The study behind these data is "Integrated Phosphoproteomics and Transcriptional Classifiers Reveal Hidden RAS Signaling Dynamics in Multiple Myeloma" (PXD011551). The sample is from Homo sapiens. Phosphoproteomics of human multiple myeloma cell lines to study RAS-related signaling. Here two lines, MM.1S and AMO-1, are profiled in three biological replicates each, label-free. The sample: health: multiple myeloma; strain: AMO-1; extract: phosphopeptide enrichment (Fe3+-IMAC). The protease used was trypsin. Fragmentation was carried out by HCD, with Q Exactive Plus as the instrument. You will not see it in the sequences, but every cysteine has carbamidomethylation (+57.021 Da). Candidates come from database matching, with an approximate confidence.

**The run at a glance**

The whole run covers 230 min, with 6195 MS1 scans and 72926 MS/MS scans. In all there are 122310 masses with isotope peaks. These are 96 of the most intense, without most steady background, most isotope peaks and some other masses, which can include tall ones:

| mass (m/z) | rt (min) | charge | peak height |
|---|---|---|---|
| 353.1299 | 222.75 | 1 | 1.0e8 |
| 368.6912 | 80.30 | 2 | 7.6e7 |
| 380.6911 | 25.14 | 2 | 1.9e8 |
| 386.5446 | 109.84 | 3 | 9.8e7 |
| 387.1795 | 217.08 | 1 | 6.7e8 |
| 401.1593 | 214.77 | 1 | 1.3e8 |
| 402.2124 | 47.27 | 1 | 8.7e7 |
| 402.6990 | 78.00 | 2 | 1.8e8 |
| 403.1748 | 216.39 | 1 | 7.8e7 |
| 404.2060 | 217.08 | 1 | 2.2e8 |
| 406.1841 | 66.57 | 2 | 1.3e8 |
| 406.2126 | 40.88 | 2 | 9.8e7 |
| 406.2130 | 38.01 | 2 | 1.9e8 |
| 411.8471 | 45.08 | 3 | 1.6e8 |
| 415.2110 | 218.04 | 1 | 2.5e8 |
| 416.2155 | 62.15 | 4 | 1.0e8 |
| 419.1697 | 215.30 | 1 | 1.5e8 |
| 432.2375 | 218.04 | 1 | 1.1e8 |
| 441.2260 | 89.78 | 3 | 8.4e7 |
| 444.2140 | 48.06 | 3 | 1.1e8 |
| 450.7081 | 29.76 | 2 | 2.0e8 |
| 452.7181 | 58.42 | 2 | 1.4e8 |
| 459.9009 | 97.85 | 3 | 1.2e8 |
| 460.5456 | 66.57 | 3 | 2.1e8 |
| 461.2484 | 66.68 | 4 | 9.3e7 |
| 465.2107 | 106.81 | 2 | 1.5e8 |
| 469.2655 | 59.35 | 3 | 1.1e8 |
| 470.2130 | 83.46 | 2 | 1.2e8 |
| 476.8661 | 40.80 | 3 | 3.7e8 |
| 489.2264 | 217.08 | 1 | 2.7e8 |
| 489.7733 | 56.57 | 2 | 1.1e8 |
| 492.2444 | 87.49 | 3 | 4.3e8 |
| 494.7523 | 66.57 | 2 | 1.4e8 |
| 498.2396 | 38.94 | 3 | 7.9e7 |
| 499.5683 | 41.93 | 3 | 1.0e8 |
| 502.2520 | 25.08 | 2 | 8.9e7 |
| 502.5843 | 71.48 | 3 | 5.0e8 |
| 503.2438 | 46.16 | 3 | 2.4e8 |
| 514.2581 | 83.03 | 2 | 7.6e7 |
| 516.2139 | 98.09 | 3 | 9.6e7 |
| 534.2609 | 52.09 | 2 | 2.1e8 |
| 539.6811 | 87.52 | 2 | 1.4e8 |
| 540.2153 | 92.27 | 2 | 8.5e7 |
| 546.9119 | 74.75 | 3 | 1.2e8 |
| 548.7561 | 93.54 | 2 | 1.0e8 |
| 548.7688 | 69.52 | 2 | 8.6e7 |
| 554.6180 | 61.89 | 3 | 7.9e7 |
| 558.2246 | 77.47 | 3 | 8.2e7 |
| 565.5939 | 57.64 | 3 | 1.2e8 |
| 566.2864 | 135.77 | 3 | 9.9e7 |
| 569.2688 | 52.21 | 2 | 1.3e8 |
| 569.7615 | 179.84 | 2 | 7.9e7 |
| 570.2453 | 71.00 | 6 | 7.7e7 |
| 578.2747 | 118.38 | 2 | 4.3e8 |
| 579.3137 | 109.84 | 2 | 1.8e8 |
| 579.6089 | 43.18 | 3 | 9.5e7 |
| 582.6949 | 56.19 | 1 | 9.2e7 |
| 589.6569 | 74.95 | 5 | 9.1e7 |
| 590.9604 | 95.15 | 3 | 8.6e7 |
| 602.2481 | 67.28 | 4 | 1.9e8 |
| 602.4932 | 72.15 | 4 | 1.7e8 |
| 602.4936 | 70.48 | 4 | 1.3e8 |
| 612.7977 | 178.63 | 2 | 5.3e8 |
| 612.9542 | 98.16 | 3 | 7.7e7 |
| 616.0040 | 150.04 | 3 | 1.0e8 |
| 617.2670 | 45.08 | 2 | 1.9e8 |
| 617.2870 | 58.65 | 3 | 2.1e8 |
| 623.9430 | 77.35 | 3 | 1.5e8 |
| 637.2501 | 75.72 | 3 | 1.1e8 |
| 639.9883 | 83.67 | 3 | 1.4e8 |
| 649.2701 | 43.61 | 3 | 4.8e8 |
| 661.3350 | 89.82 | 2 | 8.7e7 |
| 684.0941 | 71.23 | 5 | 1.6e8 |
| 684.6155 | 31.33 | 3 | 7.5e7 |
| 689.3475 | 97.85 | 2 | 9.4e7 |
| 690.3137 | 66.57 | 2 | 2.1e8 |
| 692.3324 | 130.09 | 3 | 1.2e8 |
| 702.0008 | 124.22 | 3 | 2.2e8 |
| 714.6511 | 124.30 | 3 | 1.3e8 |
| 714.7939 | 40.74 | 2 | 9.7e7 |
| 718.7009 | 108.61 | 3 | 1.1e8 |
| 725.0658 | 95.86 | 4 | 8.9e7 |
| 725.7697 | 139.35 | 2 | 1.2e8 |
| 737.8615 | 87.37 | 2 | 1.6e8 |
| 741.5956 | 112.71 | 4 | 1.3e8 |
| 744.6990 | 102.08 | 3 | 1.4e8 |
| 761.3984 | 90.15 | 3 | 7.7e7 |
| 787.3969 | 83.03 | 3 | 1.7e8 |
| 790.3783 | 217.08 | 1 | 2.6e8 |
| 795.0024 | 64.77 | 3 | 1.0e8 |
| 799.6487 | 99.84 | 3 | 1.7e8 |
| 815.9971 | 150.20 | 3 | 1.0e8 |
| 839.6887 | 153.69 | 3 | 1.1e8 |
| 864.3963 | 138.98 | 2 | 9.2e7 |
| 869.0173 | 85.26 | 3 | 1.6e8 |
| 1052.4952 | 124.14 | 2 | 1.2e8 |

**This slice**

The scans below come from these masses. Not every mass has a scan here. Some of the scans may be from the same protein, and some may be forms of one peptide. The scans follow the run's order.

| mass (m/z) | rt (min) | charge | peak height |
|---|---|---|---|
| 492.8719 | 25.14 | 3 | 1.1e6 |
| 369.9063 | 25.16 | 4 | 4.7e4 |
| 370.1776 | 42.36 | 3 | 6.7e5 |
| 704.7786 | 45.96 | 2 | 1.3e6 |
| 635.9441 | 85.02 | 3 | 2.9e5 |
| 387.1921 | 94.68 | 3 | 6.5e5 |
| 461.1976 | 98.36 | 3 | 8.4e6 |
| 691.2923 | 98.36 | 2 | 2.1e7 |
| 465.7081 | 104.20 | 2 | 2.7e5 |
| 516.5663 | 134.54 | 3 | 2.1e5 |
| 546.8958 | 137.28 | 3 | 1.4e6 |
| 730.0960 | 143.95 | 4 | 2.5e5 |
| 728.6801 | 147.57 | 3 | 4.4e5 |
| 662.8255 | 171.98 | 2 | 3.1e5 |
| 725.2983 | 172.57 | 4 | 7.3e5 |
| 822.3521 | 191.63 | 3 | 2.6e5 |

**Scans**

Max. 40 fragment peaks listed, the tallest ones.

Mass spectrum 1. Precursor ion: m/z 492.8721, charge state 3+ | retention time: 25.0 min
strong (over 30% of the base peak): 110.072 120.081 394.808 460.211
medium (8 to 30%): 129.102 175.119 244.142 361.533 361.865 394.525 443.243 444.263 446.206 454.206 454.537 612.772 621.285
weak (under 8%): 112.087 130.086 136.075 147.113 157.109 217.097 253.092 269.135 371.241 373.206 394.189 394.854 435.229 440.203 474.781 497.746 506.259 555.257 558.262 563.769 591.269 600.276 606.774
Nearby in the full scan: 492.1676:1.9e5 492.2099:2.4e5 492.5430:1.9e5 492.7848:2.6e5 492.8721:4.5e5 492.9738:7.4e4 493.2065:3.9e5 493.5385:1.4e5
Plausible peptides: {"HDDYYRERS(+79.97)R": "95%"}
From: Cleavage and polyadenylation specificity factor subunit 6 (CPSF6, Q16630)
Peak labels: H immonium = 110.07, R-NH3 immonium = 112.09, Y immonium = 136.08, y1-H2O+ = 157.11, y1+ = 175.12, y2-H3PO4+ = 244.14, b2+ = 253.09, prec-H3PO4+++ = 460.21, y7-H3PO4++ = 506.26, y7++ = 555.26, y8-H3PO4++ = 563.77, y8++ = 612.77, y9-H3PO4++ = 621.29

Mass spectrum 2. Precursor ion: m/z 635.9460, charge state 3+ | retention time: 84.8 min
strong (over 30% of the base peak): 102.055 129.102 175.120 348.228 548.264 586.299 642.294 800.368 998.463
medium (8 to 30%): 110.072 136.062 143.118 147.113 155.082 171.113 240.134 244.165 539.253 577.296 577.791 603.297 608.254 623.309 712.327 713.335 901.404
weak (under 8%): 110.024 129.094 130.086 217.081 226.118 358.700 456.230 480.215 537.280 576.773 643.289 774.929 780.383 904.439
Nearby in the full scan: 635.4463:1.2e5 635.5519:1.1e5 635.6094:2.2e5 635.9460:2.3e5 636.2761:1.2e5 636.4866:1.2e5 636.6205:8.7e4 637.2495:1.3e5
Plausible peptides: not identified

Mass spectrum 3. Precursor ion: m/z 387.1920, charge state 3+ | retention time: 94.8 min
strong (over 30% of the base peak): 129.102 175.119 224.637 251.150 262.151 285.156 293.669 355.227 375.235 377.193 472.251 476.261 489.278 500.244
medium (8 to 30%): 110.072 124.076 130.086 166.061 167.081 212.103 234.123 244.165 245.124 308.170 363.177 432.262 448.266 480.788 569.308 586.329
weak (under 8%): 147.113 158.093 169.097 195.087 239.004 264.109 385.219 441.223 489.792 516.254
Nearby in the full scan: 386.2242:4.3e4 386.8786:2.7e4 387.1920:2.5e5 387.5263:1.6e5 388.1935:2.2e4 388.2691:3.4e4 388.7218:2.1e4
Plausible peptides: {"LHGS(+79.97)VPNLSR": "99%"}
From: Oxysterol-binding protein-related protein 7 (OSBPL7, Q9BZF2)
Peak labels: H immonium = 110.07, y1-NH3+ = 158.09, y1+ = 175.12, internal HG = 195.09, internal PN = 212.10, y2-NH3+ = 245.12, b2+ = 251.15, y2+ = 262.15, y5-NH3++ = 285.16, y5++ = 293.67, b3+ = 308.17, y3+ = 375.24, b4-H3PO4+ = 377.19, y4-NH3+ = 472.25, b5-H3PO4+ = 476.26, y4+ = 489.28, y5-NH3+ = 569.31, y5+ = 586.33

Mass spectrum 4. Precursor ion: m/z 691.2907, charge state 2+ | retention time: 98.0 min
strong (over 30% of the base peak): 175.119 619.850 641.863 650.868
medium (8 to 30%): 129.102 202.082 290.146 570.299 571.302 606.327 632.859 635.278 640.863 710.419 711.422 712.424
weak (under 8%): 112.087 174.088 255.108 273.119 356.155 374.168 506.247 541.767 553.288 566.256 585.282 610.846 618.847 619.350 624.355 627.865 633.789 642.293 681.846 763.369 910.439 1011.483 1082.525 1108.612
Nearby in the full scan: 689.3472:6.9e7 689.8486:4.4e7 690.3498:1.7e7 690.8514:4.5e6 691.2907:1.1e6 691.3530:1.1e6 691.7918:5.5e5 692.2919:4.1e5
Plausible peptides: {"NSATFKS(+79.97)FEDR": "99%"}
From: Tumor protein D54 (TPD52L2, O43399)
Peak labels: R-NH3 immonium = 112.09, a2+ = 174.09, y1+ = 175.12, b2+ = 202.08, b3-H2O+ = 255.11, b3+ = 273.12, y2+ = 290.15, b4-H2O+ = 356.16, b4+ = 374.17, y8-H3PO4++ = 506.25, y9-H3PO4++ = 541.77, y4+ = 566.26, y10-H3PO4++ = 585.28, y5-H3PO4+ = 635.28, y6-H3PO4+ = 763.37, y7-H3PO4+ = 910.44, y8-H3PO4+ = 1011.48, y9-H3PO4+ = 1082.53

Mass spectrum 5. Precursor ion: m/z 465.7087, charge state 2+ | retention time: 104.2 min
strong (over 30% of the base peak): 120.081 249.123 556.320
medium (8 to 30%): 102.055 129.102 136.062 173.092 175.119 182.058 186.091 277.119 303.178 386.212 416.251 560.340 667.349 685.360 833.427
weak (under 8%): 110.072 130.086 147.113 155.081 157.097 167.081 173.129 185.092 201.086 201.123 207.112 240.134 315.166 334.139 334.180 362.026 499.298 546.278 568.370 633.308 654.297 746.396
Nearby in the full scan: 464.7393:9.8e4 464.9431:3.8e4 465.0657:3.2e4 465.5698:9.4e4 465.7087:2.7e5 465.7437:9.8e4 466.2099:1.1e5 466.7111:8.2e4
Plausible peptides: {"FEGLT(+79.97)QR": "99%"}
From: Serine/threonine-protein kinase 38-like (STK38L, Q9Y2H1)
Peak labels: E immonium = 102.06, F immonium = 120.08, y1+ = 175.12, a2+ = 249.12, b2+ = 277.12, y2+ = 303.18, b3+ = 334.14, y3-H3PO4+ = 386.21, y4-H3PO4+ = 499.30, y5-H3PO4+ = 556.32, y5+ = 654.30, y6-H3PO4+ = 685.36

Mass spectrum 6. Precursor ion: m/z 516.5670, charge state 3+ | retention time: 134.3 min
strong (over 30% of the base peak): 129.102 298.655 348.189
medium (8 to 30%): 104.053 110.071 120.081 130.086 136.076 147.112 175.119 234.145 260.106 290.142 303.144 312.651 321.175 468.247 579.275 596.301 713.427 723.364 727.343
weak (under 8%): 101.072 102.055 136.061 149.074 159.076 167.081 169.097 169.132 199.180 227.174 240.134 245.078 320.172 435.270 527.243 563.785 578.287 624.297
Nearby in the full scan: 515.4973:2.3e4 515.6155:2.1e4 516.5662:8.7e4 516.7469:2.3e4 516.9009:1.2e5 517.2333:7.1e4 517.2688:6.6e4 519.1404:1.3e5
Plausible peptides: {"KDDVS(+79.97)PVMQFSSK": "99%"}
From: Protein-associating with the carboxyl-terminal domain of ezrin (SCYL3, Q8IZE3)
Peak labels: Q immonium = 101.07, M immonium = 104.05, F immonium = 120.08, y1-H2O+ = 129.10, y1-NH3+ = 130.09, y1+ = 147.11, y2+ = 234.15, internal MQ = 260.11, y5-NH3++ = 290.14, y5++ = 298.66, b6-H3PO4++ = 312.65, y3+ = 321.18, y4+ = 468.25, b5-H3PO4+ = 527.24, y5-H2O+ = 578.29, y5-NH3+ = 579.28, y5+ = 596.30, b6-H3PO4+ = 624.30, b7-H3PO4+ = 723.36, y6+ = 727.34

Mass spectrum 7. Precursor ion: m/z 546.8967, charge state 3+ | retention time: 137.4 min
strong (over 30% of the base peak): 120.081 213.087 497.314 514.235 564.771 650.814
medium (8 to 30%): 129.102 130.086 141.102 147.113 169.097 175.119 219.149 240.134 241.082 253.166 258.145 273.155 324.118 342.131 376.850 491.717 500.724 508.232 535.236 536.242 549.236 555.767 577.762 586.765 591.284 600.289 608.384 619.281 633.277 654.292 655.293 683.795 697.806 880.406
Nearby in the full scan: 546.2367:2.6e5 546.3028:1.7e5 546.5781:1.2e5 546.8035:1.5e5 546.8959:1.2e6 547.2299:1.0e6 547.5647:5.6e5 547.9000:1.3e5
Plausible peptides: unknown

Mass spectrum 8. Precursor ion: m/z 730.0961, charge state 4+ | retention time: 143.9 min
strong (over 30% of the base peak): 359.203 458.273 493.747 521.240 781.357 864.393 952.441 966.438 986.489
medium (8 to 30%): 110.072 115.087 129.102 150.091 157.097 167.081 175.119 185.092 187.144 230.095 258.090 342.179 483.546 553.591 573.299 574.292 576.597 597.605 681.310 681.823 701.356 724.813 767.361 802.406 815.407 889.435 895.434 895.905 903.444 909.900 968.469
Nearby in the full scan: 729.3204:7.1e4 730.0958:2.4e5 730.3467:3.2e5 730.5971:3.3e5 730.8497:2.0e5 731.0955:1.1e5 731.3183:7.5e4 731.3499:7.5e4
Plausible peptides: {"GRRS(+79.97)PDSCRPQALPCLPSTQDVPSR": "85%", "GRRSPDS(+79.97)CRPQALPCLPSTQDVPSR": "15%"}
From: Inversin (INVS, Q9Y283)
Peak labels (top candidate): internal PS-CO = 157.10, internal PS-H2O = 167.08, y1+ = 175.12, internal PS = 185.09, internal PC-CO = 230.10, internal PC = 258.09, y3-NH3+ = 342.18, y3+ = 359.20, y4+ = 458.27, b12+++ = 483.55, y9++ = 493.75, b13+++ = 521.24, b14+++ = 553.59, y5+ = 573.30, y6+ = 701.36, b12++ = 724.81, b13++ = 781.36, y7+ = 802.41, y8+ = 889.44, b15++ = 909.90, b16++ = 966.44, y9-H2O+ = 968.47, y9+ = 986.49

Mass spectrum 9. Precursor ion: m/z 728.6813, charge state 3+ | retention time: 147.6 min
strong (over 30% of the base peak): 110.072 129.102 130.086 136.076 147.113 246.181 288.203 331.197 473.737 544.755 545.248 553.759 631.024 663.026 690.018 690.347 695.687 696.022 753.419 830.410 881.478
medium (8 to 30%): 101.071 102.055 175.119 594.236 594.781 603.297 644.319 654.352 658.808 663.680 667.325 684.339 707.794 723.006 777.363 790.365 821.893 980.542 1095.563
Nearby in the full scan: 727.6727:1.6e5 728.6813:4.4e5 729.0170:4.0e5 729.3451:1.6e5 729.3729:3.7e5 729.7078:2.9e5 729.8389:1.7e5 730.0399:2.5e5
Plausible peptides: {"QNLS(+79.97)RSWHDVQVSSAYVK": "55%", "QNLSRS(+79.97)WHDVQVSSAYVK": "35%"}
From: Tumor protein D54 (TPD52L2, O43399)
Peak labels (top candidate): a1+ = 101.07, H immonium = 110.07, y1-H2O+ = 129.10, y1-NH3+ = 130.09, Y immonium = 136.08, y1+ = 147.11, y2+ = 246.18, b9-H3PO4++ = 553.76, b9-NH3++ = 594.24, b10-H3PO4++ = 603.30, y6+ = 654.35, b11-H3PO4++ = 667.33, prec-H3PO4+++ = 696.02, b11-NH3++ = 707.79, prec-NH3+++ = 723.01, y7+ = 753.42, y8+ = 881.48, y9+ = 980.54, y10+ = 1095.56

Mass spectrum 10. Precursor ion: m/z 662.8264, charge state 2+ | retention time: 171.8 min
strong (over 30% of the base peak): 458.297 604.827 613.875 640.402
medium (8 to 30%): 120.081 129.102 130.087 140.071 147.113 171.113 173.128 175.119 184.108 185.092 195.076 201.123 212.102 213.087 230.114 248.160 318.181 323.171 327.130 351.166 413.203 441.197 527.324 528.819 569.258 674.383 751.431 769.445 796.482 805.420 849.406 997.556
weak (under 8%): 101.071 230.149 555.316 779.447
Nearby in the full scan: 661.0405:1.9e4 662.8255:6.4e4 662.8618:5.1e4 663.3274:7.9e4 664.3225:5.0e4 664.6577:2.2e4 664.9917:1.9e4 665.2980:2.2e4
Plausible peptides: {"QTDLELS(+79.97)PLTK": "99%"}
From: Spindle and kinetochore-associated protein 2 (SKA2, Q8WVK7)
Peak labels: a1+ = 101.07, y1-H2O+ = 129.10, y1-NH3+ = 130.09, y1+ = 147.11, b2-H2O+ = 212.10, b2-NH3+ = 213.09, b2+ = 230.11, y2-H2O+ = 230.15, y2+ = 248.16, b3-H2O+ = 327.13, b4-NH3+ = 441.20, y4+ = 458.30, y5-H3PO4+ = 527.32, b5-H2O+ = 569.26, y6-H3PO4+ = 640.40, y7-H3PO4+ = 769.45, y7-H2O+ = 849.41, y9-H3PO4+ = 997.56

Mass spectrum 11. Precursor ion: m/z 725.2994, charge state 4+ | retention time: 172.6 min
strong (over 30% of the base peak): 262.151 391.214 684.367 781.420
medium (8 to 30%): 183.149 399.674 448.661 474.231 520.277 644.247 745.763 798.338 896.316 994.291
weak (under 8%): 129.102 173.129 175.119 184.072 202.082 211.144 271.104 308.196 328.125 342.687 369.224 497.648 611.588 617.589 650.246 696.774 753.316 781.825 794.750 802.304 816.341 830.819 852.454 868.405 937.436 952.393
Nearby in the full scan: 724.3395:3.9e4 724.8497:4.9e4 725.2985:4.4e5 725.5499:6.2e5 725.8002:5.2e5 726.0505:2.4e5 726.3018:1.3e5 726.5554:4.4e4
Plausible peptides: no reliable match

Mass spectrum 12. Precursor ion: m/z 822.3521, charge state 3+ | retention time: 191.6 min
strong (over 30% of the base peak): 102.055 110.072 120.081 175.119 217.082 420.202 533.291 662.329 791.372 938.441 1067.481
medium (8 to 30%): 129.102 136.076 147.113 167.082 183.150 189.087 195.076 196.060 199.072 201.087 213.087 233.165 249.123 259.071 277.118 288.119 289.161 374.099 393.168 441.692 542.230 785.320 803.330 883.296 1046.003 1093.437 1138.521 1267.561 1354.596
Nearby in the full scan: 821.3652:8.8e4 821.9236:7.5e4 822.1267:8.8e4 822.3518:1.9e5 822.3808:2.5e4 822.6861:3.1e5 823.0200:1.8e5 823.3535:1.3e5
Plausible peptides: {"EM(+15.99)DTART(+79.97)PLSEAEFEEIMNR": "75%", "EM(+15.99)DT(+79.97)ARTPLSEAEFEEIMNR": "20%"}
From: Cleavage and polyadenylation specificity factor subunit 6 (CPSF6, Q16630)
Peak labels (top candidate): a1+ = 102.06, F immonium = 120.08, y1+ = 175.12, internal DT-CO = 189.09, internal DT-H2O = 199.07, internal EA = 201.09, b2-CH4SO+ = 213.09, internal DT = 217.08, internal EF-CO = 249.12, internal EF = 277.12, internal DTA = 288.12, y2+ = 289.16, b3-H2O+ = 374.10, y3+ = 420.20, y4+ = 533.29, y5+ = 662.33, y6+ = 791.37, b7-H3PO4+ = 803.33, b7-H2O+ = 883.30, y7+ = 938.44, y18-H3PO4++ = 1046.00, y8+ = 1067.48, b9-H2O+ = 1093.44, y9+ = 1138.52, y10+ = 1267.56, y11+ = 1354.60

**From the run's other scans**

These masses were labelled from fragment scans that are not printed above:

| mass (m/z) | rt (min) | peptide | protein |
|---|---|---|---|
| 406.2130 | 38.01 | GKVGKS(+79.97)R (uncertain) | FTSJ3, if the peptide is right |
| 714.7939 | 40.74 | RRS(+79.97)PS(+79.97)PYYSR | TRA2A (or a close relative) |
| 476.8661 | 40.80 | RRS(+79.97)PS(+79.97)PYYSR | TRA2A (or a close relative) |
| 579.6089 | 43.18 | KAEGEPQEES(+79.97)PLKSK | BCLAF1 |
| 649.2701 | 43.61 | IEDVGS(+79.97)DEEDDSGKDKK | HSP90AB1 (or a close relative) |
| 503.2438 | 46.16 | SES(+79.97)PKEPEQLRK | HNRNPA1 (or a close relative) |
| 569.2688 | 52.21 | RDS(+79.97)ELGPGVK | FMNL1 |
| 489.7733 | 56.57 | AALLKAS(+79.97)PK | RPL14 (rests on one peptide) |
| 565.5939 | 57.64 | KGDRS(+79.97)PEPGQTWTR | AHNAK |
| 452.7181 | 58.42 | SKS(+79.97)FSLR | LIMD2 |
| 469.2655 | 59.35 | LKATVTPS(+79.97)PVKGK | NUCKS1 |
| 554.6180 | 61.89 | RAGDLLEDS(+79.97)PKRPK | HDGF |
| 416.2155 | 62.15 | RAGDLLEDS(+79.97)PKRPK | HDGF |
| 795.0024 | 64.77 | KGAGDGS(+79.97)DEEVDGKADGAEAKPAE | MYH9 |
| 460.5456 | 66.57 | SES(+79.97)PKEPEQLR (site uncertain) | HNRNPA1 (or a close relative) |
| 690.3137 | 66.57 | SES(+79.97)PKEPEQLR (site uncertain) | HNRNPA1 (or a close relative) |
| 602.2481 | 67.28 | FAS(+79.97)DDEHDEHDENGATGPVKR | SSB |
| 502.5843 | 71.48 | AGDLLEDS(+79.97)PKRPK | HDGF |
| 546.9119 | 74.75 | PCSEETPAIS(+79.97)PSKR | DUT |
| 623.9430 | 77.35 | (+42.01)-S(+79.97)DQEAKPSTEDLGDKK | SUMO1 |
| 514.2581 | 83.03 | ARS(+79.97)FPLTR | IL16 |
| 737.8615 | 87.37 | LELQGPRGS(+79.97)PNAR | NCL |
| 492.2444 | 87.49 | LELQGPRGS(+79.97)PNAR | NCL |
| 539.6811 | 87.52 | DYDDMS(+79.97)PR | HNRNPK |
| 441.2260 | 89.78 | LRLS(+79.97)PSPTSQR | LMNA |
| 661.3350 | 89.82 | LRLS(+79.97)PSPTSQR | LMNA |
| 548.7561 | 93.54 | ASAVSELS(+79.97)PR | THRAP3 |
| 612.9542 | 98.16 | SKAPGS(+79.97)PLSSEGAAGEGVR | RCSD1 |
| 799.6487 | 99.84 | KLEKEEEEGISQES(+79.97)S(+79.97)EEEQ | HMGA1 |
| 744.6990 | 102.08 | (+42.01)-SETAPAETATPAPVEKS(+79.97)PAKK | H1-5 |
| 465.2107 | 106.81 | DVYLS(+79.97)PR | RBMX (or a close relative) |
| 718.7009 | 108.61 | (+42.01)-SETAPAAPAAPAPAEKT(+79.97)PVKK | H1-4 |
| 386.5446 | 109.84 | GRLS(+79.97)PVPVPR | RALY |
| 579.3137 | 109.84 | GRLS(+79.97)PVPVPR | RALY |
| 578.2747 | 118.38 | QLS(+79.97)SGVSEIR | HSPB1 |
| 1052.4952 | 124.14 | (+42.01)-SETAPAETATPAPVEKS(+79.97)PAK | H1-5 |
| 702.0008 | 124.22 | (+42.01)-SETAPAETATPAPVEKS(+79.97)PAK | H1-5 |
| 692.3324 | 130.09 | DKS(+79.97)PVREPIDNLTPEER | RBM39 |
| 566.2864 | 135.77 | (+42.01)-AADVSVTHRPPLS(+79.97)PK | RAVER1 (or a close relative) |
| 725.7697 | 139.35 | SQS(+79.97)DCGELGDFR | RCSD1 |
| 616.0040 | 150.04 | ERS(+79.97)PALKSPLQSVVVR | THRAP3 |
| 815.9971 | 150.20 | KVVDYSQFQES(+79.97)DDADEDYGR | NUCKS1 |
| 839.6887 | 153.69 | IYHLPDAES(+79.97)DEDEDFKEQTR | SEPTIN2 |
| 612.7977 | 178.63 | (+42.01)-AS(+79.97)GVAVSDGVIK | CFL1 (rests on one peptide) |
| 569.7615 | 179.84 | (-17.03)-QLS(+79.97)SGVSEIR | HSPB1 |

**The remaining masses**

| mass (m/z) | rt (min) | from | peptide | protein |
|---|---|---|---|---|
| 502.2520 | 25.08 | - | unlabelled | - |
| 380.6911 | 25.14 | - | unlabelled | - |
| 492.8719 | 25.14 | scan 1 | HDDYYRERS(+79.97)R | CPSF6 |
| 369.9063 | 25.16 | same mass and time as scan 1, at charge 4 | HDDYYRERS(+79.97)R | CPSF6 |
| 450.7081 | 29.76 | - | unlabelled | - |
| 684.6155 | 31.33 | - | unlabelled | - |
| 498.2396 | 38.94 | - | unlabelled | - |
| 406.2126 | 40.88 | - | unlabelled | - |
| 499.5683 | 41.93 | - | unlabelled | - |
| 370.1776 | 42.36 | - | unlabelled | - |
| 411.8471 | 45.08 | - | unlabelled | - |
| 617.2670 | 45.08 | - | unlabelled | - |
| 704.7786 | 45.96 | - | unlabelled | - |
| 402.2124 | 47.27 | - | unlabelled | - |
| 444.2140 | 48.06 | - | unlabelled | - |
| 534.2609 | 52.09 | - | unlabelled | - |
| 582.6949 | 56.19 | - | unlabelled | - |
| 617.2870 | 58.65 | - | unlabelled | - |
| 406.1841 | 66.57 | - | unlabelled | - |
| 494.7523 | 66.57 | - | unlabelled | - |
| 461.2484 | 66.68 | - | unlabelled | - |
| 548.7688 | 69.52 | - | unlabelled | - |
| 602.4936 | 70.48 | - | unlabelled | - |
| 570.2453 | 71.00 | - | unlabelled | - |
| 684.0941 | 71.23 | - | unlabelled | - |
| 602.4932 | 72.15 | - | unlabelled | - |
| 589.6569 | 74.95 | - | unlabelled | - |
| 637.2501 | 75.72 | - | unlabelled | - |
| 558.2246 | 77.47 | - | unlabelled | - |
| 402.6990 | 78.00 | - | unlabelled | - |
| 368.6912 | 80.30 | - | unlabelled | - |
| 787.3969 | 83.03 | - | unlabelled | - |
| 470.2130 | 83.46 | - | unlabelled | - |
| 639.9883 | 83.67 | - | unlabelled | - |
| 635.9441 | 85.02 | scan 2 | unlabelled | - |
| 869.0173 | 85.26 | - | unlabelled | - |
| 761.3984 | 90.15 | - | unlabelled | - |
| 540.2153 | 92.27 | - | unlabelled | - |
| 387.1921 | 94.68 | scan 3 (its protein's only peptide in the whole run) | LHGS(+79.97)VPNLSR | OSBPL7 (rests on one peptide) |
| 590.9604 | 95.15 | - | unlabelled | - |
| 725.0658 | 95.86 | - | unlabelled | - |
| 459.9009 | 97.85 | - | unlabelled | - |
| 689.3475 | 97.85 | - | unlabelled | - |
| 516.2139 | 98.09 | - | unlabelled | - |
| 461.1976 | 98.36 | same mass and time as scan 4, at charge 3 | NSATFKS(+79.97)FEDR | TPD52L2 |
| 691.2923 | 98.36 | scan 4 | NSATFKS(+79.97)FEDR | TPD52L2 |
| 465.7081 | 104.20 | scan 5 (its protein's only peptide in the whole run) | FEGLT(+79.97)QR | STK38L (rests on one peptide) |
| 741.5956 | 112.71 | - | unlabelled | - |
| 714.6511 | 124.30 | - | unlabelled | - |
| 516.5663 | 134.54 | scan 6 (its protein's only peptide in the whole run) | KDDVS(+79.97)PVMQFSSK | SCYL3 (rests on one peptide) |
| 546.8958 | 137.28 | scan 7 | unlabelled | - |
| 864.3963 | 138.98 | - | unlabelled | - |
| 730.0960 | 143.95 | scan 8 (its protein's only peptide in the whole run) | GRRS(+79.97)PDSCRPQALPCLPSTQDVPSR (site uncertain) | INVS (rests on one peptide) |
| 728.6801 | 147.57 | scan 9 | QNLS(+79.97)RSWHDVQVSSAYVK (site uncertain) | TPD52L2 |
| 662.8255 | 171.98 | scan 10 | QTDLELS(+79.97)PLTK | SKA2 |
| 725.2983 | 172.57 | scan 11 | unlabelled | - |
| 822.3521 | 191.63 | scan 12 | EM(+15.99)DTART(+79.97)PLSEAEFEEIMNR (site uncertain) | CPSF6 |
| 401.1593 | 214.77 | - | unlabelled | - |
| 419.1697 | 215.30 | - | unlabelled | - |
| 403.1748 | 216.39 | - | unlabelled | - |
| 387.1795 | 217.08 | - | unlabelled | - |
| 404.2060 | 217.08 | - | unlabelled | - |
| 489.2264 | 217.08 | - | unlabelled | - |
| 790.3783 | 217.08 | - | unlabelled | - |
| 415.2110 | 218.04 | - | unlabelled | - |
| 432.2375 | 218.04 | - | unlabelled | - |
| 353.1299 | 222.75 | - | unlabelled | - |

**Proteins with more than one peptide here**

- Scans 1 and 12: 2 peptides of Cleavage and polyadenylation specificity factor subunit 6 (CPSF6, Q16630). These scans cover residues 401-420 and 517-526 of its 551 residues.
- Scans 4 and 9: 2 peptides of Tumor protein D54 (TPD52L2, O43399). These scans cover residues 91-108 and 160-170 of its 206 residues.